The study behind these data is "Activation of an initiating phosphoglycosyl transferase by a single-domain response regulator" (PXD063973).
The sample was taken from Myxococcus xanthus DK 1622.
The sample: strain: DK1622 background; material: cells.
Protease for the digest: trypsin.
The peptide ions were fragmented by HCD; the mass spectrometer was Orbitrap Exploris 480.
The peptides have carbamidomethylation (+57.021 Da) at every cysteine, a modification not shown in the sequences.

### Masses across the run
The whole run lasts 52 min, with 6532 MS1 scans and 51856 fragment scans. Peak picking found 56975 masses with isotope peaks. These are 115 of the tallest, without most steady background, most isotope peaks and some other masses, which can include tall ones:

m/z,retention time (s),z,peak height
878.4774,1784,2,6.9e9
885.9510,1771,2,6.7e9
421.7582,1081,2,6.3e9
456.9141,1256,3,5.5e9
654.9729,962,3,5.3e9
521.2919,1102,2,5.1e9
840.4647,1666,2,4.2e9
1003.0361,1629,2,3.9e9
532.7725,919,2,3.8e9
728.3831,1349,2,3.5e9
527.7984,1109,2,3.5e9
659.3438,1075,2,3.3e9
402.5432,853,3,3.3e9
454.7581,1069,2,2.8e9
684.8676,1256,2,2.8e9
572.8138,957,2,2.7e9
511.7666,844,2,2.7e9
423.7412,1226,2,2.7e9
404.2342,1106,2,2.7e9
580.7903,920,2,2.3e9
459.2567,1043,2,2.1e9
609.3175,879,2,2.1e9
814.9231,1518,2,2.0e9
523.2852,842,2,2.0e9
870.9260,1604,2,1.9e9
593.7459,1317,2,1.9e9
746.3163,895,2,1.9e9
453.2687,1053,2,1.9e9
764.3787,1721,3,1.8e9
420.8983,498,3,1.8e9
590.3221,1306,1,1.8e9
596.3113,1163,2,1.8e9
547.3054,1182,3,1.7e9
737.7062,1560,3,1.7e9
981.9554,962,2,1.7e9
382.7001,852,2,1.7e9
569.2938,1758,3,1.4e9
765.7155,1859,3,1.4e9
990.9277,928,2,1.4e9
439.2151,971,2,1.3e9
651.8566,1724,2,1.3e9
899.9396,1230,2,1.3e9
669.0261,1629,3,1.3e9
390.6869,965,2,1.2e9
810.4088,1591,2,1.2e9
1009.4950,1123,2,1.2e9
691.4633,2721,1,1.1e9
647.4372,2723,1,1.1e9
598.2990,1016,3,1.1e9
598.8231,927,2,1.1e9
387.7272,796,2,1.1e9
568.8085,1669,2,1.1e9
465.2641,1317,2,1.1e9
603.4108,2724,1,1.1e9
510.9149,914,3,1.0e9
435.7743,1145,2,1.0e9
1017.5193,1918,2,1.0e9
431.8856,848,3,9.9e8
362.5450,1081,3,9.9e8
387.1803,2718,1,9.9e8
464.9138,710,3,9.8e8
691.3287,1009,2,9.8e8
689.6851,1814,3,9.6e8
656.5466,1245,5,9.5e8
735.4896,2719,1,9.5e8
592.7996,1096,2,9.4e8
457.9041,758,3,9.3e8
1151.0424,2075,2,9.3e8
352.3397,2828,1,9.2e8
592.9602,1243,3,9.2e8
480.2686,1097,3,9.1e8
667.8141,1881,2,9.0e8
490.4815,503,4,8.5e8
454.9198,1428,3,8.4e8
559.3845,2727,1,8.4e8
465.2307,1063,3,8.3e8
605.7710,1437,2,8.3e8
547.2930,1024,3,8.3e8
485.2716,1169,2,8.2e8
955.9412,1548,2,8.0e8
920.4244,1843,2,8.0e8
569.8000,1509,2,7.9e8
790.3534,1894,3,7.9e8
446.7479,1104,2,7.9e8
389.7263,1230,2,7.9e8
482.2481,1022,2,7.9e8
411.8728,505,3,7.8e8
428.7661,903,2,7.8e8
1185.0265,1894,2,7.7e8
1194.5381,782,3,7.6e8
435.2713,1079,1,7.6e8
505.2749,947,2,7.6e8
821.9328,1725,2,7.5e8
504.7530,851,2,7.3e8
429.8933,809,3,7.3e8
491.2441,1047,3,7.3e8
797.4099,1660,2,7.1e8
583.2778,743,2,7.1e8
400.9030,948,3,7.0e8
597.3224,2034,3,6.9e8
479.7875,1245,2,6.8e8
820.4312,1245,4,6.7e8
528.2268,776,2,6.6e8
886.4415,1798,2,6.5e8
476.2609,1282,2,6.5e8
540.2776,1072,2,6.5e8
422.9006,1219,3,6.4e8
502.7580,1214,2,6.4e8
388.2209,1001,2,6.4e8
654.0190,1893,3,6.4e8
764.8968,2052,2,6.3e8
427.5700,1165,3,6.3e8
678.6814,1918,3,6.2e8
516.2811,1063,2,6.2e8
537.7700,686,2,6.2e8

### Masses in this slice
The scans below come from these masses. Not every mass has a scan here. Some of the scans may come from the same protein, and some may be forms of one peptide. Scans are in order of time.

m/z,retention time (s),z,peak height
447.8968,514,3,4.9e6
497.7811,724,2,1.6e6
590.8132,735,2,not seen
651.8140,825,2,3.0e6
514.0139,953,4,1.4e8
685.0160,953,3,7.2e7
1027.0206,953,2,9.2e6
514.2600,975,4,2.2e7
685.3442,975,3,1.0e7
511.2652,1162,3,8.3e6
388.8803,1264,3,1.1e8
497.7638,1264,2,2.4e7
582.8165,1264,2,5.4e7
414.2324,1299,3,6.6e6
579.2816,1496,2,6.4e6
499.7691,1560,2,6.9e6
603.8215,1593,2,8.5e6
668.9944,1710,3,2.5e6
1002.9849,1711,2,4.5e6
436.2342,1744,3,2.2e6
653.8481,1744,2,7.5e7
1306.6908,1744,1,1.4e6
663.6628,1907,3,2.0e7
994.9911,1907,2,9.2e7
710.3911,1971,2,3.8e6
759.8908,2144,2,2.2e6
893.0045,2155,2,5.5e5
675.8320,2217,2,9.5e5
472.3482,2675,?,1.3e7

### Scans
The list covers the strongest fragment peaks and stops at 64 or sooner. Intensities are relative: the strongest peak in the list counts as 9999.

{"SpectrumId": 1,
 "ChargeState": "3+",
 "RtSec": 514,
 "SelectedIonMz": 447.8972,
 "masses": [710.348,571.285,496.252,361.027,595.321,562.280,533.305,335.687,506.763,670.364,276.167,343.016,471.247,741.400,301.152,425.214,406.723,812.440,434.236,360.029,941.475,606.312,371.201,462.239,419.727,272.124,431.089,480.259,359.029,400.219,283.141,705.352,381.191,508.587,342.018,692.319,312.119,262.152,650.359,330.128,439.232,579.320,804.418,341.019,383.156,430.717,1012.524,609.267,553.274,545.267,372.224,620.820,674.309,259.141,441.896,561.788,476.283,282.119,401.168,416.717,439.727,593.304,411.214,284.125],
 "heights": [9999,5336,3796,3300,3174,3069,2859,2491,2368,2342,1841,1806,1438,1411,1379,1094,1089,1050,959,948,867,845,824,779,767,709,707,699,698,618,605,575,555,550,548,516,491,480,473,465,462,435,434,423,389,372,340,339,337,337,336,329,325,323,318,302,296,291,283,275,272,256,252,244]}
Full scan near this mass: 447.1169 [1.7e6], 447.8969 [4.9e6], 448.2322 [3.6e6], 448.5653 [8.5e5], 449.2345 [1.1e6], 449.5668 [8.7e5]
Peptide call: SGHVVVAEEGTTR
Confidence in the match: 0.90
Lower-ranked matches: none in contention
Annotated peaks: y2-NH3 = 259.141; y2 = 276.167; b3 = 282.119; b4 = 381.191; y4 = 434.236; precursor-H2O+++ = 441.896; b5-H2O = 462.239; b5 = 480.259; y5-H2O = 545.267; b6 = 579.320; b7 = 650.359; y6-H2O = 674.309; y6 = 692.319

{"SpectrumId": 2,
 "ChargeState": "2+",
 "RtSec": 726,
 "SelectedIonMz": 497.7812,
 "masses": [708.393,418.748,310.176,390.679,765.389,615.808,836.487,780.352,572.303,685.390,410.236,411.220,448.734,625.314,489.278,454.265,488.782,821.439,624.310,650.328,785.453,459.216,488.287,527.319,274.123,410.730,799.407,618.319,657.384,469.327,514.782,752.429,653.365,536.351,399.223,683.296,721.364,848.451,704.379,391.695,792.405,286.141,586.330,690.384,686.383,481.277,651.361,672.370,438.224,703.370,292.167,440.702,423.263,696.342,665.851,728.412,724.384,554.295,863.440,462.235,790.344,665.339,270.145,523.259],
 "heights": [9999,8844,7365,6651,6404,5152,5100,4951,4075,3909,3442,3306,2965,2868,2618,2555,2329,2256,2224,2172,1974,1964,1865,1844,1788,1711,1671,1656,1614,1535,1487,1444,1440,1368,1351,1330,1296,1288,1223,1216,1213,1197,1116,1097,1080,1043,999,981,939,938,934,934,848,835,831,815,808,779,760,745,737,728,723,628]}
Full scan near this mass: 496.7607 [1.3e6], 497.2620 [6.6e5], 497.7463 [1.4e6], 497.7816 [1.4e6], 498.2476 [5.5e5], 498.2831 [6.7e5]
Peptide call: SAKGDIIYK
Confidence in the match: 0.99
Lower-ranked matches: none in contention
Annotated peaks: b3-NH3 = 270.145; internal GDI = 286.141; y2-H2O = 292.167; y2 = 310.176; internal GDII = 399.223; y7-NH3++ = 410.236; y7++ = 418.748; y3 = 423.263; y8++ = 454.265; b5 = 459.216; precursor-H2O++ = 488.782; y4 = 536.351; b6-H2O = 554.295; b6 = 572.303; b7 = 685.390; y6-H2O = 690.384; y6 = 708.393; y7 = 836.487; b8 = 848.451

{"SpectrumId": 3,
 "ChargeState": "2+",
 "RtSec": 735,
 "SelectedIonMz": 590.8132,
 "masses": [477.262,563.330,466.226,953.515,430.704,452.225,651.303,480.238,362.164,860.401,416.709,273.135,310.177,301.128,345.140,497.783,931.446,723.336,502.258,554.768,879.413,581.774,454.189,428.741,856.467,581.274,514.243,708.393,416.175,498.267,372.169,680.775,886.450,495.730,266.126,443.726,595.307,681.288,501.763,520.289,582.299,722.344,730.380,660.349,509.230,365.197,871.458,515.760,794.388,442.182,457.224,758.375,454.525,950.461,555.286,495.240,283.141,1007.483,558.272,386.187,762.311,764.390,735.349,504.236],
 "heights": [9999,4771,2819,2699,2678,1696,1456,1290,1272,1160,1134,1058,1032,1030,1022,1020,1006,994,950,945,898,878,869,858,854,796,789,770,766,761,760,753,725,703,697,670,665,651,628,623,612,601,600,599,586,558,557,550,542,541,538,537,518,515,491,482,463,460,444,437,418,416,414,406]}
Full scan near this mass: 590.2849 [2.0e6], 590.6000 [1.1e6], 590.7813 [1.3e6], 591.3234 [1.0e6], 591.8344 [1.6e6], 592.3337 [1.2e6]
Relative to scan 2, the neutral mass is about 186.06 Da heavier. Recurring here: that scan's y2 and y6. Shifted by that mass: scan 2's b6 to 758.375 (b8 here), b7 to 871.458 (b9 here).
Peptide call: ADSAKGDIIYK
Confidence in the match: 0.90
Lower-ranked matches: none in contention
Annotated peaks: y2 = 310.177; b4 = 345.140; y9++ = 497.783; y10++ = 555.286; precursor-NH3++ = 582.299; y6 = 708.393; a8 = 730.380; b8 = 758.375; b9 = 871.458

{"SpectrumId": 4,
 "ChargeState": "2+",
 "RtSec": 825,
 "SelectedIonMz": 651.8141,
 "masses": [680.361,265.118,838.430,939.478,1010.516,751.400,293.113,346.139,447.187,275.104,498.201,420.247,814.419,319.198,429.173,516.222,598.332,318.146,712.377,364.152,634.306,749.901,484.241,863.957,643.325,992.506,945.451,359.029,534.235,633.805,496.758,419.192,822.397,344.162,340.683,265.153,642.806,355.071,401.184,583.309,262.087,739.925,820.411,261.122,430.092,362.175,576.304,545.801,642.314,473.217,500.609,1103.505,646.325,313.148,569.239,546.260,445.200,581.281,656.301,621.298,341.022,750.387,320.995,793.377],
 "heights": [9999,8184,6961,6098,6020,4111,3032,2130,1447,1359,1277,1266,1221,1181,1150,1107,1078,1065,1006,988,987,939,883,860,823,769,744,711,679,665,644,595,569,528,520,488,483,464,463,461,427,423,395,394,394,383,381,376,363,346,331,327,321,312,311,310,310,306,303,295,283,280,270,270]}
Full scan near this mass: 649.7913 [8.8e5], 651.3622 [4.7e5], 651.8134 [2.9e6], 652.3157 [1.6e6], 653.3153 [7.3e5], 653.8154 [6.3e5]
Peptide call: EYATSAPYTTAK
Confidence in the match: 0.99
Lower-ranked matches: none in contention
Annotated peaks: internal PY = 261.122; a2 = 265.118; b2-H2O = 275.104; b2 = 293.113; y3 = 319.198; y6++ = 340.683; b3-H2O = 346.139; b3 = 364.152; internal SAPY = 419.192; y4 = 420.247; b4-H2O = 447.187; y10-H2O++ = 496.758; y5 = 583.309; precursor-H2O++ = 642.806; y6 = 680.361; y7 = 751.400; y8 = 838.430; y9 = 939.478; y10-H2O = 992.506; y10 = 1010.516

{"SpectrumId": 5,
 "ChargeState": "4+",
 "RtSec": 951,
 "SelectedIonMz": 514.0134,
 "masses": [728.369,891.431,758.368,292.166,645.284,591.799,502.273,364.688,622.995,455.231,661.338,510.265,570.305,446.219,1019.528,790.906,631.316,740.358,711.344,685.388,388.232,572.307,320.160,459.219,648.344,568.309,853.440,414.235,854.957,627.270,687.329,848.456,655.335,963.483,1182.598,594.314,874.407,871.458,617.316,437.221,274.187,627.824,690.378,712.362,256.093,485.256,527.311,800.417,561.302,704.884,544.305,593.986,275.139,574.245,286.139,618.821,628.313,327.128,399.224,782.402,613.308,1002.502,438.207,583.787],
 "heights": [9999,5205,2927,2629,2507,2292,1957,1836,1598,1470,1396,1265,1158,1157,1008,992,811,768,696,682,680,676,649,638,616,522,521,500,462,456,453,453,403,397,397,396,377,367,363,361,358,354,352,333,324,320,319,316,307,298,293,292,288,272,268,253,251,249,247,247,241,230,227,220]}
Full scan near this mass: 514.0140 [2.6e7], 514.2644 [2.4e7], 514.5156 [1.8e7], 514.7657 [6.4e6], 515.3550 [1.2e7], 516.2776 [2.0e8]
Against scan 3, this peptide measures about 872.41 Da heavier. The peaks in common include that scan's b8 and b9. Moved by the same mass: scan 3's y2 to 1182.598 (y9 here).
Peptide call: ADSAKGDIIYKYPENNVR
Confidence in the match: 0.99
Lower-ranked matches: none in contention
Annotated peaks: b3-H2O = 256.093; y2 = 274.187; internal GDI = 286.139; internal YK = 292.166; b4-H2O = 327.128; y6++ = 364.688; y3 = 388.232; internal GDII = 399.224; internal KGDI = 414.235; y7++ = 446.219; internal YKY = 455.231; y4 = 502.273; y8++ = 510.265; internal IYKY = 568.309; y14+++ = 570.305; y9++ = 591.799; y15+++ = 593.986; y5-H2O = 613.308; y16+++ = 622.995; b7-H2O = 627.270; y5 = 631.316; b7 = 645.284; y10++ = 648.344; y17+++ = 661.338; y11++ = 704.884; y6-NH3 = 711.344; y6 = 728.369; b8-H2O = 740.358; b8 = 758.368; y13-NH3++ = 782.402; y13++ = 790.906; b9-H2O = 853.440; y14++ = 854.957; b9 = 871.458; y7-NH3 = 874.407; y7 = 891.431; y8-NH3 = 1002.502; y8 = 1019.528; y9 = 1182.598

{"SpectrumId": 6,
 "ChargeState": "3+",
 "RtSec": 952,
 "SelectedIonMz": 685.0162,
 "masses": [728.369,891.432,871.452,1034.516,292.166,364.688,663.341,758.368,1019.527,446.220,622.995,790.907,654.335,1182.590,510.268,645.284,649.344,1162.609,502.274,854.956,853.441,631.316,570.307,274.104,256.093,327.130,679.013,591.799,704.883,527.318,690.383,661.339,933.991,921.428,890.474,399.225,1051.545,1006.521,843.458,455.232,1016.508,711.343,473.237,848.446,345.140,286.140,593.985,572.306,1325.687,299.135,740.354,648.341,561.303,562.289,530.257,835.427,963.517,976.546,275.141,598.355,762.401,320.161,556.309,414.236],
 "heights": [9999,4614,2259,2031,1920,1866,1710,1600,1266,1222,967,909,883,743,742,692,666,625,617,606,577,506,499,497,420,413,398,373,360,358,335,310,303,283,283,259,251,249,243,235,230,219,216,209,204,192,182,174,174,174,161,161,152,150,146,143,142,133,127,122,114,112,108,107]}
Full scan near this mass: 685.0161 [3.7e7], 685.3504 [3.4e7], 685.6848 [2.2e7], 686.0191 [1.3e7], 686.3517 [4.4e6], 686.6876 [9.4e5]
The same neutral mass as scan 5, in a different charge state and at about the same time. The peaks in common include that scan's y9++, y10++, y11++, y13++, y14++, y15+++, y16+++ and y17+++.
Peptide call: ADSAKGDIIYKYPENNVR
Confidence in the match: 0.99
Lower-ranked matches: none in contention
Annotated peaks: b3-H2O = 256.093; b3 = 274.104; internal GDI = 286.140; internal YK = 292.166; b4-H2O = 327.130; b4 = 345.140; y6++ = 364.688; internal GDII = 399.225; internal KGDI = 414.236; y7++ = 446.220; internal YKY = 455.232; b5 = 473.237; y4 = 502.274; y8++ = 510.268; b6 = 530.257; y9++ = 591.799; y15+++ = 593.985; y16+++ = 622.995; y5 = 631.316; b7 = 645.284; y10++ = 648.341; b12-H2O++ = 654.335; y17+++ = 661.339; b12++ = 663.341; precursor-H2O+++ = 679.013; y11++ = 704.883; y6-NH3 = 711.343; y6 = 728.369; b8-H2O = 740.354; b8 = 758.368; y12++ = 762.401; y13++ = 790.907; a9 = 843.458; b9-H2O = 853.441; y14++ = 854.956; b9 = 871.452; y15++ = 890.474; y7 = 891.432; y16++ = 933.991; a10 = 1006.521; b10-H2O = 1016.508; y8 = 1019.527; b10 = 1034.516; b11 = 1162.609; y9 = 1182.590

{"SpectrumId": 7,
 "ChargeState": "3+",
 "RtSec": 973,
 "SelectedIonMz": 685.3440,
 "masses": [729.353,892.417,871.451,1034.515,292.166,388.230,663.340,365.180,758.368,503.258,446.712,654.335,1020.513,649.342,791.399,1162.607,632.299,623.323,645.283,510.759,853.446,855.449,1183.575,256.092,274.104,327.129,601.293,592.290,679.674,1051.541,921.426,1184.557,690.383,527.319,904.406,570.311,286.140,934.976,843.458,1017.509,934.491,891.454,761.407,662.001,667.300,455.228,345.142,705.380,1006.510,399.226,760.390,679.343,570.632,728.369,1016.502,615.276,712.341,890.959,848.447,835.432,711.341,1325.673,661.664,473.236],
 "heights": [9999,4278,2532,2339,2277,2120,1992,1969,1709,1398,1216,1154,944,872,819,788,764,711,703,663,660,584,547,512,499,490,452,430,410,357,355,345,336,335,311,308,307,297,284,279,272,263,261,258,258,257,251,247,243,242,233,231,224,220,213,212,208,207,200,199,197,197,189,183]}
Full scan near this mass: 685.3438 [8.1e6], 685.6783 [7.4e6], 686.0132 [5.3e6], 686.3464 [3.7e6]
Relative to scan 6, the neutral mass is about 0.98 Da heavier. Shared peaks include scan 6's b4, b5, b7, b8, b9, b10, b11 and b12++. Shifted by that mass, divided by the ion's charge: that scan's y4 to 503.258, y5 to 632.299, y6 to 729.353, y6++ to 365.180, y7 to 892.417.
Peptide call: ADSAKGDIIYKYPEN(+0.98)NVR
Confidence in the match: 0.95
Lower-ranked matches: none in contention
Annotated peaks: b3-H2O = 256.092; b3 = 274.104; internal GDI = 286.140; internal YK = 292.166; b4-H2O = 327.129; b4 = 345.142; y6++ = 365.180; y3 = 388.230; internal GDII = 399.226; y7++ = 446.712; b5-H2O = 455.228; b5 = 473.236; y4 = 503.258; y8++ = 510.759; y9++ = 592.290; y5-NH3 = 615.276; y16+++ = 623.323; y5 = 632.299; b7 = 645.283; b12-H2O++ = 654.335; y17+++ = 661.664; y17+++ M+1 = 662.001; b12++ = 663.340; precursor-H2O+++ = 679.343; precursor-NH3+++ = 679.674; y11++ = 705.380; y6-H2O = 711.341; y6 = 729.353; b8 = 758.368; y13++ = 791.399; a9 = 843.458; b9-H2O = 853.446; y14++ = 855.449; b9 = 871.451; y15++ = 890.959; y15++ M+1 = 891.454; y7 = 892.417; b10-H2O = 1016.502; y8 = 1020.513; b10 = 1034.515; b11 = 1162.607; y9 = 1183.575; b12 = 1325.673

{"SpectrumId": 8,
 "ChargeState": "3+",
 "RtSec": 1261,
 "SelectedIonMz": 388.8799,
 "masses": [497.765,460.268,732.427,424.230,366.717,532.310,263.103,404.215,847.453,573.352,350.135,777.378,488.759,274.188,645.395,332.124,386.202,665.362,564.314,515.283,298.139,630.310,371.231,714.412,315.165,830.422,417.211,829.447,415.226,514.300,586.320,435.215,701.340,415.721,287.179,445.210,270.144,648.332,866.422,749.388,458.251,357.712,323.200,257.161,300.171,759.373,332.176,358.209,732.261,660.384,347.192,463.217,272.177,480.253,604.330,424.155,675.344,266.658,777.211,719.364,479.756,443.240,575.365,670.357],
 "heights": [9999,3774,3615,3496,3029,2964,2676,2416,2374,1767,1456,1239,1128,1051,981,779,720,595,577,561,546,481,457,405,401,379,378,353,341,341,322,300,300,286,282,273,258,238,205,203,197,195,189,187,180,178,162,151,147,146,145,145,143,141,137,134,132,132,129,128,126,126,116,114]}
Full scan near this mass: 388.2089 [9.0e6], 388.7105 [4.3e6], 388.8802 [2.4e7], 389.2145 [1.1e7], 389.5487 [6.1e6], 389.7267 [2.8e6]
Peptide call: GIFDSIKGEAK
Confidence in the match: 0.99
Lower-ranked matches: none in contention
Annotated peaks: internal FD = 263.103; y5++ = 266.658; b3-H2O = 300.171; internal KGE = 315.165; y6++ = 323.200; internal FDS-H2O = 332.124; y9+++ = 332.176; y3 = 347.192; internal FDS = 350.135; y7-H2O++ = 357.712; y7++ = 366.717; y4-H2O = 386.202; y4 = 404.215; y8-H2O++ = 415.226; y8-NH3++ = 415.721; y8++ = 424.230; internal IFDS = 463.217; y9-H2O++ = 488.759; y9++ = 497.765; y5-H2O = 514.300; y5-NH3 = 515.283; y5 = 532.310; y6 = 645.395; y7-H2O = 714.412; y7 = 732.427; y8-H2O = 829.447; y8-NH3 = 830.422; y8 = 847.453

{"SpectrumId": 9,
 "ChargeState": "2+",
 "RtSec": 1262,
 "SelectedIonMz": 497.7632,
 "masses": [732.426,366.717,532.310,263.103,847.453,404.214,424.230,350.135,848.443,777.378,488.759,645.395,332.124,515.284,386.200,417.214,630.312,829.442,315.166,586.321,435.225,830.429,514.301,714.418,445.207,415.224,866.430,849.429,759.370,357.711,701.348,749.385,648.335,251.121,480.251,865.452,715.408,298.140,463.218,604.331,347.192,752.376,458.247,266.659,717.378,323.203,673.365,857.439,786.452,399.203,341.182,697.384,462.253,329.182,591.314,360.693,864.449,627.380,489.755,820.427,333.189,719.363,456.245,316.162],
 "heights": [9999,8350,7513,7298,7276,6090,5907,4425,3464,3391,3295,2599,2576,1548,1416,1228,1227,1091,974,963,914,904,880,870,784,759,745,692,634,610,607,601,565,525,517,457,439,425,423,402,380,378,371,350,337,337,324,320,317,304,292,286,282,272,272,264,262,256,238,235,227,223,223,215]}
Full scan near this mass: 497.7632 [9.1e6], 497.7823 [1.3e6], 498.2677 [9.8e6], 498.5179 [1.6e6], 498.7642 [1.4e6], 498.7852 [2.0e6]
Compared with scan 8, the neutral mass is about 170.11 Da lighter. The two peak together, so the shorter may have broken off the longer in the ion source. Shared peaks include that scan's y5, y5++, y6, y6++, y7, y7++, y8 and y8++.
Peptide call: FDSIKGEAK
Confidence in the match: 0.99
Lower-ranked matches: none in contention
Annotated peaks: b2 = 263.103; y5++ = 266.659; internal KGE = 315.166; y6++ = 323.203; y3-H2O = 329.182; b3-H2O = 332.124; y3 = 347.192; b3 = 350.135; y7-H2O++ = 357.711; y7++ = 366.717; y4-H2O = 386.200; y4 = 404.214; y8-H2O++ = 415.224; y8++ = 424.230; a4 = 435.225; b4-H2O = 445.207; b4 = 463.218; precursor-H2O++ = 488.759; y5-H2O = 514.301; y5-NH3 = 515.284; y5 = 532.310; b5 = 591.314; y6-H2O = 627.380; y6 = 645.395; b6 = 648.335; y7-H2O = 714.418; y7 = 732.426; a7 = 749.385; b7-H2O = 759.370; b7 = 777.378; y8-H2O = 829.442; y8-NH3 = 830.429; y8 = 847.453

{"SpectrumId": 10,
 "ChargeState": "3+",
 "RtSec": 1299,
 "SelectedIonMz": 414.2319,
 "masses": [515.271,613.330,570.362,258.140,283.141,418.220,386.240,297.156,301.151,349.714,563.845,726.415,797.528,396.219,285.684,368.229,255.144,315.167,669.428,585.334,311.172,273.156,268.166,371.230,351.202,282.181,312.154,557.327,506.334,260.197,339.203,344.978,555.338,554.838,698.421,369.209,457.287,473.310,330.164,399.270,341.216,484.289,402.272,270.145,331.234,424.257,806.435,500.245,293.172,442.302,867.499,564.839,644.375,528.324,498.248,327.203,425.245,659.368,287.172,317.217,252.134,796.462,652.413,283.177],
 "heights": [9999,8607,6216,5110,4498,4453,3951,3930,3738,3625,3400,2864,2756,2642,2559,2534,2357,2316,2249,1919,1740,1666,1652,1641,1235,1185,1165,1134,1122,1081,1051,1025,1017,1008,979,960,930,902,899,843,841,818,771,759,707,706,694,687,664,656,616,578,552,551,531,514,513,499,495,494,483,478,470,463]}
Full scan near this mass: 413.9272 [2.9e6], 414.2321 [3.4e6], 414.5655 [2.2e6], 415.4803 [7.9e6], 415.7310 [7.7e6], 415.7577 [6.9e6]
Peptide call: LVRDELPWGR
Confidence in the match: 0.90
Lower-ranked matches: none in contention
Annotated peaks: y4++ = 258.140; y3 = 418.220; b4 = 484.289; y4-NH3 = 498.248; internal VRDE = 500.245; y4 = 515.271; a5 = 585.334; b5 = 613.330; a6 = 698.421; b6 = 726.415; b7-NH3 = 806.435
Probably co-isolated: IDTIKVPAAALK, 3+, precursor 413.93. Ions: y2 = 260.197; b3 = 330.164; y3 = 331.234; y4 = 402.272; y5 = 473.310; y6 = 570.362; y7 = 669.428; y8 = 797.528

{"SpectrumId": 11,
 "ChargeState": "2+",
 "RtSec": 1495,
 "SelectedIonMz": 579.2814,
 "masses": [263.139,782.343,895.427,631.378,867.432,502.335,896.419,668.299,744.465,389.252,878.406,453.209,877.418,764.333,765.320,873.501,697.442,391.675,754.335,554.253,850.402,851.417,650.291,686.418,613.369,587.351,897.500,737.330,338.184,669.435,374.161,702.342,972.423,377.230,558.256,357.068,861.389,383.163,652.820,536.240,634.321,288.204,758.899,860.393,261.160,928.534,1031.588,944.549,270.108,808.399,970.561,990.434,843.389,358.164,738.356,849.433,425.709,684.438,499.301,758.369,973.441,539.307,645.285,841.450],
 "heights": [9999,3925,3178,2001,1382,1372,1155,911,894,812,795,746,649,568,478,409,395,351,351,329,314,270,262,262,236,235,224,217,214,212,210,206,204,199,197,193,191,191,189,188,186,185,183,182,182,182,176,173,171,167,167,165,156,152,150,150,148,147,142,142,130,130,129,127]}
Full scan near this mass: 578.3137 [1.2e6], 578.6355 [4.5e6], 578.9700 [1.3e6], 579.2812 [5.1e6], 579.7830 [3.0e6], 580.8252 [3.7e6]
Peptide call: HSLDTNNIPF
Confidence in the match: 0.99
Lower-ranked matches: none in contention
Annotated peaks: y2 = 263.139; b3 = 338.184; b7-NH3++ = 383.163; b7++ = 391.675; b4 = 453.209; b5 = 554.253; b6-H2O = 650.291; b6 = 668.299; b7-H2O = 764.333; b7-NH3 = 765.320; b7 = 782.343; a8 = 867.432; b8-H2O = 877.418; b8-NH3 = 878.406; b8 = 895.427

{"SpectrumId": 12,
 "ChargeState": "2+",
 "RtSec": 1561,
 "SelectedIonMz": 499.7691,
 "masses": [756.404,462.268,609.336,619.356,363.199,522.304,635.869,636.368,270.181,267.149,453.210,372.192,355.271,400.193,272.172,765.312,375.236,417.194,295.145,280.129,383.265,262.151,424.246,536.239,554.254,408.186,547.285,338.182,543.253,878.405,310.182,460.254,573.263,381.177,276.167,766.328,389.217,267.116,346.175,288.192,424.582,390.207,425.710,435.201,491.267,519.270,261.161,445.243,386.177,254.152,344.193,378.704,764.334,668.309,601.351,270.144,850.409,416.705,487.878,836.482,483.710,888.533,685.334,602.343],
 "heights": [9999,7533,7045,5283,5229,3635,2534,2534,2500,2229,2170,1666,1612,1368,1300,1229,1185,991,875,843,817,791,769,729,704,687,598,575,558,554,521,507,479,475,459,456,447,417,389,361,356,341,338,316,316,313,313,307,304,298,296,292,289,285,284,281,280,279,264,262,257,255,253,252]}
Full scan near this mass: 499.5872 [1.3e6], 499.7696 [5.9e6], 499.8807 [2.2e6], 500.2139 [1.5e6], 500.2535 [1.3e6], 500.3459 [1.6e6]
Peptide call: EIFFVSTR
Confidence in the match: 0.99
Lower-ranked matches: none in contention
Annotated peaks: internal IF = 261.161; internal FF-CO = 267.149; y2 = 276.167; internal FF = 295.145; y3-NH3 = 346.175; y3 = 363.199; b3-H2O = 372.192; y6++ = 378.704; b3 = 390.207; y4-NH3 = 445.243; y4 = 462.268; y5 = 609.336; y6 = 756.404

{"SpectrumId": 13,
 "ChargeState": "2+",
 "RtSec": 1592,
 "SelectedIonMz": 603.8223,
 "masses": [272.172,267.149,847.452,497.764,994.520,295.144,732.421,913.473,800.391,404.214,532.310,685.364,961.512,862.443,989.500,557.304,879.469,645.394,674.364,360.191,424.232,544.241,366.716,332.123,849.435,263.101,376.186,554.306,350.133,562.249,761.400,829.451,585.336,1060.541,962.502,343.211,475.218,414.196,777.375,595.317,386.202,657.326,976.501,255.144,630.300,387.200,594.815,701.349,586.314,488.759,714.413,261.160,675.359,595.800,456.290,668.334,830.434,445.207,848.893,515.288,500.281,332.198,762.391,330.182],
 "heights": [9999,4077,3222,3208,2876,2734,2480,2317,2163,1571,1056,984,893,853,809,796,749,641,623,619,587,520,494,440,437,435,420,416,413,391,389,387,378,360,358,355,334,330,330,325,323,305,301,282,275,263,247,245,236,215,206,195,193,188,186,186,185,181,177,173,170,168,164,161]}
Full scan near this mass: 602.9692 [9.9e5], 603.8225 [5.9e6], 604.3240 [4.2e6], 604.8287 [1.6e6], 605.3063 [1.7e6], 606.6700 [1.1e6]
Relative to scan 8, this peptide measures about 42.01 Da heavier. Shared peaks include scan 8's y4, y5, y6, y7, y7++, y8, y8++ and y9++.
Peptide call: (+42.01)-GIFDSIKGEAK
Confidence in the match: 0.99
Lower-ranked matches: none in contention
Annotated peaks: internal IF = 261.160; internal FD = 263.101; internal FDS-H2O = 332.123; a3 = 332.198; internal FDS = 350.133; b3 = 360.191; y7++ = 366.716; internal IFD = 376.186; y4-H2O = 386.202; y4 = 404.214; y8++ = 424.232; b4 = 475.218; y9-H2O++ = 488.759; y9++ = 497.764; y5-NH3 = 515.288; y5 = 532.310; b5-H2O = 544.241; y10++ = 554.306; b5 = 562.249; precursor-H2O++ = 594.815; precursor-H2O++ M+1 = 595.317; y6 = 645.394; b6-H2O = 657.326; y7-H2O = 714.413; y7 = 732.421; y8 = 847.452; y9-H2O = 976.501; b9 = 989.500; y9 = 994.520; b10 = 1060.541
Probably co-isolated: FFIDQGIDPR, 2+, precursor 604.30. Ions: y2 = 272.172; b2 = 295.144; y3 = 387.200; y4 = 500.281; y5 = 557.304; y6 = 685.364; y7 = 800.391; y8 = 913.473

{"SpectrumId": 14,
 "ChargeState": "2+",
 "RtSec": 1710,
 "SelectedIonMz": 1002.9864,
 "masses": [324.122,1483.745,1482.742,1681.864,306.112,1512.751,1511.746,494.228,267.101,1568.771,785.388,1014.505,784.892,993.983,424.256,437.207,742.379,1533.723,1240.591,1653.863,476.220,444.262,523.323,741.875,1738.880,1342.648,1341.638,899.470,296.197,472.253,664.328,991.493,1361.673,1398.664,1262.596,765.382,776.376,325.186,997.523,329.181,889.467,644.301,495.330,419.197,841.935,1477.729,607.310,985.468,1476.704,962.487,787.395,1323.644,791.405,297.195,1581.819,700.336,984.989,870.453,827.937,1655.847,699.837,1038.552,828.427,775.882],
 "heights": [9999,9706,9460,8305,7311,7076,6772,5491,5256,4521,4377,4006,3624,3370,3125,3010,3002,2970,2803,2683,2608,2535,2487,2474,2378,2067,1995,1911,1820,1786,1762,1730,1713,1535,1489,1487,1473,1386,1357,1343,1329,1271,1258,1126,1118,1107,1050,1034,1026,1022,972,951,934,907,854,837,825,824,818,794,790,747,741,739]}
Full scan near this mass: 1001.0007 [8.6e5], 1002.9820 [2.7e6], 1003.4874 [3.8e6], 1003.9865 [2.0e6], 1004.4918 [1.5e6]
Peptide call: FGGPIGDVRDPETGLGIGTM(+15.99)
Confidence in the match: 0.99
Lower-ranked matches: none in contention
Annotated peaks: y2 = 267.101; y3-H2O = 306.112; y3 = 324.122; internal GGPI = 325.186; internal TGLG = 329.181; y4-H2O = 419.197; y4 = 437.207; a5 = 444.262; b5 = 472.253; y5-H2O = 476.220; y5 = 494.228; y6 = 607.310; b7 = 644.301; y7 = 664.328; b14++ = 699.837; b14++ M+1 = 700.336; y8 = 765.382; b16-H2O++ = 775.882; b16-NH3++ = 776.376; b16++ = 784.892; b16++ M+1 = 785.388; b9 = 899.470; precursor-H2O++ = 993.983; b10 = 1014.505; b12 = 1240.591; y12 = 1262.596; b13-H2O = 1323.644; b13 = 1341.638; b13 M+1 = 1342.648; y13 = 1361.673; b14 = 1398.664; y14 = 1476.704; a15 = 1483.745; b15 = 1511.746; b15 M+1 = 1512.751; y15 = 1533.723; b16 = 1568.771; a17 = 1653.863; b17 = 1681.864; b18 = 1738.880

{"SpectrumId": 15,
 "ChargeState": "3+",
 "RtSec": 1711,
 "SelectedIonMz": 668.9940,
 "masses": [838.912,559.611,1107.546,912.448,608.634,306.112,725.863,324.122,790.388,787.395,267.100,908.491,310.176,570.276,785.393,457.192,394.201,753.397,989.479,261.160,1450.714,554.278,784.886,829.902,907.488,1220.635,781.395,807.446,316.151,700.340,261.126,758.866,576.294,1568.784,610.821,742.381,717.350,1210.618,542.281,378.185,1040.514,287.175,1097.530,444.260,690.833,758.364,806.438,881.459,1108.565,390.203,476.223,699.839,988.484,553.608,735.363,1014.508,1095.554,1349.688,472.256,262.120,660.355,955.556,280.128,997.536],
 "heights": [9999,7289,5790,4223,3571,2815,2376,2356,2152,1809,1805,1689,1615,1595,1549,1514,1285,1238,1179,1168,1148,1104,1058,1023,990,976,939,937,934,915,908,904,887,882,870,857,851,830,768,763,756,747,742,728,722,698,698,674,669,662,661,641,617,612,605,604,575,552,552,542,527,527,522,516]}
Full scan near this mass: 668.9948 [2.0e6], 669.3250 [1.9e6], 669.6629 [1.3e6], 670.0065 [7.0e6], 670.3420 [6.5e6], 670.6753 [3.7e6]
The same neutral mass as scan 14, at another charge and at about the same time. Recurring here: that scan's b5, b10, b14++, b16, b16++, y2 and y3.
Peptide call: FGGPIGDVRDPETGLGIGTM(+15.99)
Confidence in the match: 0.90
Lower-ranked matches: none in contention
Annotated peaks: b3 = 262.120; y2 = 267.100; y3-H2O = 306.112; y3 = 324.122; a5 = 444.260; b5 = 472.256; y5-H2O = 476.223; b14-H2O++ = 690.833; b14++ = 699.839; b14++ M+1 = 700.340; y15-H2O++ = 758.364; y15-NH3++ = 758.866; b16++ = 784.886; b16++ M+1 = 785.393; b9-H2O = 881.459; b10 = 1014.508; b16 = 1568.784

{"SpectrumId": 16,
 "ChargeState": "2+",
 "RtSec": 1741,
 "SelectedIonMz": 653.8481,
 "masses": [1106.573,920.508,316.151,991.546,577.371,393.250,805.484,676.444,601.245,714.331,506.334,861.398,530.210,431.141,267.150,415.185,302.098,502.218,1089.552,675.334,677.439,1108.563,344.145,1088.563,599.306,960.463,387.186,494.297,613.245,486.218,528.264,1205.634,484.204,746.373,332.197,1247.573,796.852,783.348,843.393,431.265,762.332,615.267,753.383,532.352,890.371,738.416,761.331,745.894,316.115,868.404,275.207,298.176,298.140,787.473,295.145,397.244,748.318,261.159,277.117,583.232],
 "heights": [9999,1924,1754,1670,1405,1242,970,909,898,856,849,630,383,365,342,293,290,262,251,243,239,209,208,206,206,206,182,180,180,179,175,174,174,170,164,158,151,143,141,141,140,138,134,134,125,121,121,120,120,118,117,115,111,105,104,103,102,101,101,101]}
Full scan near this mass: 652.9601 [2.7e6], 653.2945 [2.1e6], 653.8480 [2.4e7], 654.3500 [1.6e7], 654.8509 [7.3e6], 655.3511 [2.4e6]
Peptide call: TVDADEVALFVK
Confidence in the match: 0.99
Lower-ranked matches: none in contention
Annotated peaks: internal LF = 261.159; b3-H2O = 298.140; internal DAD = 302.098; internal ADE = 316.115; b3 = 316.151; internal ALF = 332.197; internal DEV = 344.145; b4 = 387.186; y3 = 393.250; internal ADEV = 415.185; internal DADE = 431.141; internal VALF = 431.265; b5-H2O = 484.204; b5 = 502.218; y4 = 506.334; y5 = 577.371; b6-H2O = 613.245; y6 = 676.444; b8-H2O = 783.348; y7-H2O = 787.473; y7 = 805.484; y8 = 920.508; y9 = 991.546; y10-H2O = 1088.563; y10-NH3 = 1089.552; y10 = 1106.573; y11 = 1205.634

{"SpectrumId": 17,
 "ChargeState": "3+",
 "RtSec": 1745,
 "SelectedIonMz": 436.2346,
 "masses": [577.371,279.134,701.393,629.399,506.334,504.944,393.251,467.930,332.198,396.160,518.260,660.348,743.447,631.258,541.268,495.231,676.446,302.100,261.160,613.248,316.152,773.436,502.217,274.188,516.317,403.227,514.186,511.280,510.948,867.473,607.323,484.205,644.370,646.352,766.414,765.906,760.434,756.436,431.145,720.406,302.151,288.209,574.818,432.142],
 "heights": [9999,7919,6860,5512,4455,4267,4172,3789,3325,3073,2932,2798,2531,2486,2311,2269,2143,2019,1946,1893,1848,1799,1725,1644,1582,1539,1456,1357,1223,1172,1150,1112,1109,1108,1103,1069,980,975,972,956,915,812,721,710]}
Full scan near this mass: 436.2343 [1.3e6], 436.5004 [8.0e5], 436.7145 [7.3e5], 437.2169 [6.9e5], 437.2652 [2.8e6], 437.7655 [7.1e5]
The same neutral mass as scan 16, in a different charge state and at about the same time. Recurring here: scan 16's b3, b5, y3, y4, y5 and y6.
Peptide call: TVDADEVALFVK
Confidence in the match: 0.99
Lower-ranked matches: none in contention
Annotated peaks: internal DAD = 302.100; b3 = 316.152; internal ALF = 332.198; y3 = 393.251; internal DADE = 431.145; b5-H2O = 484.205; b5 = 502.217; y4 = 506.334; y5 = 577.371; b6-H2O = 613.248; b6 = 631.258; y6 = 676.446

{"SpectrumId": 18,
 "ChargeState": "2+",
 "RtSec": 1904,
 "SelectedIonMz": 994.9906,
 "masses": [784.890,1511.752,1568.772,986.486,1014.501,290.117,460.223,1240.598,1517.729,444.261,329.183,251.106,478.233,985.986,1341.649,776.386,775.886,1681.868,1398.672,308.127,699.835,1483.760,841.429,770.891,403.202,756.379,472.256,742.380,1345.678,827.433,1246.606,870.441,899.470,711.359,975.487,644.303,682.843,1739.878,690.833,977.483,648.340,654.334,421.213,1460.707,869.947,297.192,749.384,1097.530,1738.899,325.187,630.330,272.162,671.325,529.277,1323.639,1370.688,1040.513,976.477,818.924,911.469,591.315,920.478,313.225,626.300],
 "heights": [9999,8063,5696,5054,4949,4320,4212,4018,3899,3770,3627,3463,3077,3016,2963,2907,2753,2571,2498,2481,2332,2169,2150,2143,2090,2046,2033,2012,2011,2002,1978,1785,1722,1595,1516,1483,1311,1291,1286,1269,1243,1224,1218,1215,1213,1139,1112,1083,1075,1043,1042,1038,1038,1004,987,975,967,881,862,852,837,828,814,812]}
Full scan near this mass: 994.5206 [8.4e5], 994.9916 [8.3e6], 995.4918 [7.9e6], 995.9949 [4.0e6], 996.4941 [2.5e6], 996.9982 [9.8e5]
Compared with scan 14, the neutral mass is about 15.99 Da lighter. The peaks in common include that scan's b13, b14, b14++, b15, b16, b16++, b17 and b18. Shifted by that mass: scan 14's y2 to 251.106, y3 to 308.127, y4 to 421.213, y5 to 478.233, y6 to 591.315.
Peptide call: FGGPIGDVRDPETGLGIGTM
Confidence in the match: 0.99
Lower-ranked matches: none in contention
Annotated peaks: y2 = 251.106; internal TGL = 272.162; y3-H2O = 290.117; y3 = 308.127; internal GGPI = 325.187; internal TGLG = 329.183; y4-H2O = 403.202; y4 = 421.213; a5 = 444.261; y5-H2O = 460.223; b5 = 472.256; y5 = 478.233; b6 = 529.277; y6 = 591.315; b7-H2O = 626.300; y7-H2O = 630.330; b7 = 644.303; y7 = 648.340; b13++ = 671.325; b14-H2O++ = 690.833; b14++ = 699.835; y8 = 749.384; b15++ = 756.379; b16-H2O++ = 775.886; b16-NH3++ = 776.386; b16++ = 784.890; b17++ = 841.429; b18++ = 869.947; b9 = 899.470; b19-H2O++ = 911.469; b19++ = 920.478; y10 = 975.487; precursor-H2O++ = 985.986; precursor-NH3++ = 986.486; b10 = 1014.501; b12 = 1240.598; y12 = 1246.606; b13-H2O = 1323.639; b13 = 1341.649; y13 = 1345.678; b14 = 1398.672; y14 = 1460.707; a15 = 1483.760; b15 = 1511.752; y15 = 1517.729; b16 = 1568.772; b17 = 1681.868; b18 = 1738.899

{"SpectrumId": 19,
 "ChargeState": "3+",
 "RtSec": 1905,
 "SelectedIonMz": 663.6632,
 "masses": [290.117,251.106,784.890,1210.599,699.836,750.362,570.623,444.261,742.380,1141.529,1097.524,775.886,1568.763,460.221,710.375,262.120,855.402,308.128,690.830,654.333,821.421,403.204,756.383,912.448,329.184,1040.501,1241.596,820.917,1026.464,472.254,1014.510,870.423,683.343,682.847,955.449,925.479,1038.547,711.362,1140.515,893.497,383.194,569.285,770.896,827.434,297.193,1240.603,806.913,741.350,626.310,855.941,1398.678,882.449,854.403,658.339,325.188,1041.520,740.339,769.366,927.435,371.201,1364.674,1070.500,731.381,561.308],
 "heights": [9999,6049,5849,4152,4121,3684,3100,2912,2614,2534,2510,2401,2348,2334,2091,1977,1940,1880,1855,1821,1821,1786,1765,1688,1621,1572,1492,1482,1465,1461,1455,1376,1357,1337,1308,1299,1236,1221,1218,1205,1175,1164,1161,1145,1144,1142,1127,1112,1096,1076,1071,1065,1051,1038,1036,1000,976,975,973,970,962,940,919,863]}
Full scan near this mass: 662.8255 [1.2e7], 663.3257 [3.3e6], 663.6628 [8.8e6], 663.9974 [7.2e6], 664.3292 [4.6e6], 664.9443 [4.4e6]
Same neutral mass as scan 18, at another charge and at about the same time. The peaks in common include scan 18's b12, b14, b14++, b15++, b16, b16++, y2 and y3.
Peptide call: FGGPIGDVRDPETGLGIGTM
Confidence in the match: 0.90
Lower-ranked matches: none in contention
Annotated peaks: y2 = 251.106; b3 = 262.120; y3-H2O = 290.117; y3 = 308.128; internal GGPI = 325.188; internal TGLG = 329.184; internal PIGD = 383.194; y4-H2O = 403.204; a5 = 444.261; y5-H2O = 460.221; b5 = 472.254; b14-H2O++ = 690.830; b14++ = 699.836; y8-H2O = 731.381; y15-H2O++ = 750.362; b15++ = 756.383; b16-H2O++ = 775.886; b16++ = 784.890; y16-H2O++ = 806.913; b9-NH3 = 882.449; y19-H2O++ = 912.448; b10 = 1014.510; b12 = 1240.603; b12 M+1 = 1241.596; b14 = 1398.678; b16 = 1568.763

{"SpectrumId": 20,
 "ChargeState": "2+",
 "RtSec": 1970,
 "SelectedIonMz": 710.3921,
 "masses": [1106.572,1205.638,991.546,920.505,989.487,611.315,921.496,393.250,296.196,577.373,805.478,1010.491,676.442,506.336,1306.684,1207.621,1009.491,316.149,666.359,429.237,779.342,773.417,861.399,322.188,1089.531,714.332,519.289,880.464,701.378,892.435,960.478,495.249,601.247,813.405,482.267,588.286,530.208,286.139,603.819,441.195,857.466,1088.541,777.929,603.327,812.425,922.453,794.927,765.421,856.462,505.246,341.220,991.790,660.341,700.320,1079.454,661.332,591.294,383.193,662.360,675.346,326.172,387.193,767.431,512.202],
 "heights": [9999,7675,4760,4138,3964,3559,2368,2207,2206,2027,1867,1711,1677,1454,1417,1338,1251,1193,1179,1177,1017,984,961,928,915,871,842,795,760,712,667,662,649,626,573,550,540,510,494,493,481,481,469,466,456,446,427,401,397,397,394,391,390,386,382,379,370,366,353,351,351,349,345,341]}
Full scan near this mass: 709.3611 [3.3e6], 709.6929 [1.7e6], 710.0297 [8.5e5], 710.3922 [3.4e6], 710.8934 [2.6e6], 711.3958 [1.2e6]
Compared with scan 17, the neutral mass is about 113.09 Da heavier. The peaks in common include that scan's y3, y4, y5 and y6. Shifted by that mass: scan 17's b3 to 429.237 (b4 here).
Peptide call: LTVDADEVALFVK
Confidence in the match: 0.99
Lower-ranked matches: none in contention
Annotated peaks: internal VDA = 286.139; b3-H2O = 296.196; internal TVD = 316.149; y3 = 393.250; b4 = 429.237; b5-H2O = 482.267; y4 = 506.336; y5 = 577.373; y11++ = 603.327; y6 = 676.442; precursor-H2O++ = 701.378; y7 = 805.478; y8 = 920.505; y9 = 991.546; y10-H2O = 1088.541; y10-NH3 = 1089.531; y10 = 1106.572; y11 = 1205.638; y12 = 1306.684

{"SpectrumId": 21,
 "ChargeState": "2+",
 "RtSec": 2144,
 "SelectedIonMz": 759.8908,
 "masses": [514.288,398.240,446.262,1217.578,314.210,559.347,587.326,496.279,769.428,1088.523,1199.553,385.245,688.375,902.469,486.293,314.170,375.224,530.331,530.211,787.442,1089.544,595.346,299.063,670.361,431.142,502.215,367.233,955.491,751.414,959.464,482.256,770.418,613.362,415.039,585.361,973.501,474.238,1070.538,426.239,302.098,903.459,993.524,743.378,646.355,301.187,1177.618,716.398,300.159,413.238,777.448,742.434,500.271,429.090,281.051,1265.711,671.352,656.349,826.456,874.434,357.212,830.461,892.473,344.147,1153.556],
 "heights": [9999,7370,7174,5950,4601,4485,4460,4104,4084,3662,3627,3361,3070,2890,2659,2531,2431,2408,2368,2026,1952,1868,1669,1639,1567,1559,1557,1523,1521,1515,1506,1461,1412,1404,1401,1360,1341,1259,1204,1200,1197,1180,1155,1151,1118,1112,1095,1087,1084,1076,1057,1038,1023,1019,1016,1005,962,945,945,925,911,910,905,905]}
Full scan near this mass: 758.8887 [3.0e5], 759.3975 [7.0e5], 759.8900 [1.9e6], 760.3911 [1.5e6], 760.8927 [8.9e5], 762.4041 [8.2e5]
Peptide call: MLTQLTVDADEVAL
Confidence in the match: 0.99
Lower-ranked matches: none in contention
Annotated peaks: internal EVA = 300.159; internal DAD = 302.098; internal LTV = 314.210; internal DEV = 344.147; y4-H2O = 413.238; internal DADE = 431.142; b4 = 474.238; b5 = 587.326; b6-H2O = 670.361; b6-NH3 = 671.352; b6 = 688.375; b7-H2O = 769.428; b7-NH3 = 770.418; b7 = 787.442; b8 = 902.469; b9-H2O = 955.491; b9 = 973.501; b10-H2O = 1070.538; b10 = 1088.523; b11-H2O = 1199.553; b11 = 1217.578

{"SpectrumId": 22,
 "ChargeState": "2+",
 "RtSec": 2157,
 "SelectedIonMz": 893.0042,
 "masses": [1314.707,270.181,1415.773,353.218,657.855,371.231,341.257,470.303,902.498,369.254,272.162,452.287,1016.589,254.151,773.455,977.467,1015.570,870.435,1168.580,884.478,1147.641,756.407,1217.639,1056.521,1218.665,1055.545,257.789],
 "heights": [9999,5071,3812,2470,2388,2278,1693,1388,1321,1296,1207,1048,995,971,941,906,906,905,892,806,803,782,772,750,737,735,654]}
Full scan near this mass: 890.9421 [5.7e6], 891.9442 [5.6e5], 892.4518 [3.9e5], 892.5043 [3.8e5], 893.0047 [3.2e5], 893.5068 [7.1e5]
Peptide call: VVAVTPAMLEGSALNALK at M+1
Confidence in the match: 0.90
Lower-ranked matches: none in contention
Annotated peaks: internal AVT-H2O = 254.151; b3 = 270.181; internal AVT = 272.162; a4 = 341.257; b4 = 369.254; internal VAVT = 371.231; b5-H2O = 452.287; b5 = 470.303; y13++ = 657.855; y8 = 773.455; y9-H2O = 884.478; y9 = 902.498; y10 = 1015.570; y12 = 1217.639; y13 = 1314.707; y14 = 1415.773

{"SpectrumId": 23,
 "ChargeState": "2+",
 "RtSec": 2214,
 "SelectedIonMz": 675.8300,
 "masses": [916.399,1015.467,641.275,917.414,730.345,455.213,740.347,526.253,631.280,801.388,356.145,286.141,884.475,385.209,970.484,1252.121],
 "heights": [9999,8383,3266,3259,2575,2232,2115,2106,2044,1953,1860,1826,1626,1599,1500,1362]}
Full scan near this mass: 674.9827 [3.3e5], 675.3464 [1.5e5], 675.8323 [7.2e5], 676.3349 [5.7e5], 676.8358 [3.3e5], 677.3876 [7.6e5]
Peptide call: FGAPEEVADVVAF
Confidence in the match: 0.70
Lower-ranked matches: none in contention
Annotated peaks: internal VAD = 286.141; internal PEE = 356.145; internal VADV = 385.209; internal PEEV = 455.213; internal PEEVA = 526.253; b6 = 631.280; b7 = 730.345; b8 = 801.388; b9 = 916.399; b10 = 1015.467

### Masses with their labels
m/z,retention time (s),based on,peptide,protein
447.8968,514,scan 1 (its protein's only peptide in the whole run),SGHVVVAEEGTTR,dxs (rests on one peptide)
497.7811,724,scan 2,SAKGDIIYK,Antifreeze protein (Q1D0V2)
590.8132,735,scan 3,ADSAKGDIIYK,Antifreeze protein (Q1D0V2)
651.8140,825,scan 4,EYATSAPYTTAK,3-oxoacyl-(Acyl-carrier-protein) reductase (Q1CX50)
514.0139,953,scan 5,ADSAKGDIIYKYPENNVR,Antifreeze protein (Q1D0V2)
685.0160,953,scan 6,ADSAKGDIIYKYPENNVR,Antifreeze protein (Q1D0V2)
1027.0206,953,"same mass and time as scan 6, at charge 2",ADSAKGDIIYKYPENNVR,Antifreeze protein (Q1D0V2)
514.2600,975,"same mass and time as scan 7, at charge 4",ADSAKGDIIYKYPEN(+0.98)NVR,Antifreeze protein (Q1D0V2)
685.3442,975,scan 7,ADSAKGDIIYKYPEN(+0.98)NVR,Antifreeze protein (Q1D0V2)
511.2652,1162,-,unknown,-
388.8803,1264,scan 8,GIFDSIKGEAK,Antifreeze protein (Q1D0V2)
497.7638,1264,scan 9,FDSIKGEAK,Antifreeze protein (Q1D0V2)
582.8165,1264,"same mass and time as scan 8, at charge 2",GIFDSIKGEAK,Antifreeze protein (Q1D0V2)
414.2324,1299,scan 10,LVRDELPWGR,3-oxoacyl-(Acyl-carrier-protein) reductase (Q1CX50)
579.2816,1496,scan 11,HSLDTNNIPF,Antifreeze protein (Q1D0V2)
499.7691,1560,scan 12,EIFFVSTR,Antifreeze protein (Q1D0V2)
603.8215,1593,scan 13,(+42.01)-GIFDSIKGEAK,Antifreeze protein (Q1D0V2)
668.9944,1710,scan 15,FGGPIGDVRDPETGLGIGTM(+15.99),Antifreeze protein (Q1D0V2)
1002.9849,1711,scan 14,FGGPIGDVRDPETGLGIGTM(+15.99),Antifreeze protein (Q1D0V2)
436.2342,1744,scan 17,TVDADEVALFVK,Antifreeze protein (Q1D0V2)
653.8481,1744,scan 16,TVDADEVALFVK,Antifreeze protein (Q1D0V2)
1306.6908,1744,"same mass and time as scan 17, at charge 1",TVDADEVALFVK,Antifreeze protein (Q1D0V2)
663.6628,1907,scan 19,FGGPIGDVRDPETGLGIGTM,Antifreeze protein (Q1D0V2)
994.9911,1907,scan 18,FGGPIGDVRDPETGLGIGTM,Antifreeze protein (Q1D0V2)
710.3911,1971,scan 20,LTVDADEVALFVK,Antifreeze protein (Q1D0V2)
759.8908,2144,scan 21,MLTQLTVDADEVAL,Antifreeze protein (Q1D0V2)
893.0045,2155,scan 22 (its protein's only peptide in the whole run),VVAVTPAMLEGSALNALK at M+1,dxs (rests on one peptide)
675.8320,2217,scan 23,FGAPEEVADVVAF (uncertain),"3-oxoacyl-(Acyl-carrier-protein) reductase (Q1CX50), if the peptide is right"
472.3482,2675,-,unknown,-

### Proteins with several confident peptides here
- Scans 1 and 22: 2 peptides of 1-deoxy-D-xylulose-5-phosphate synthase (dxs, Q1D3G4). These scans cover residues 296-313 and 509-521 of its 583 residues.
- Scans 2, 3, 5, 6, 7, 8, 9, 11, 12, 13, 14, 15, 16, 17, 18, 19, 20 and 21: 11 peptides of Antifreeze protein (MXAN_5582, Q1D0V2). These scans cover residues 2-12, 19-53, 66-75, 92-99 and 106-125 of its 349 residues.
- Scans 4 and 10: 2 peptides of 3-oxoacyl-(Acyl-carrier-protein) reductase (MXAN_6909, Q1CX50). These scans cover residues 149-160 and 210-219 of its 256 residues. Scan 23 may belong here too.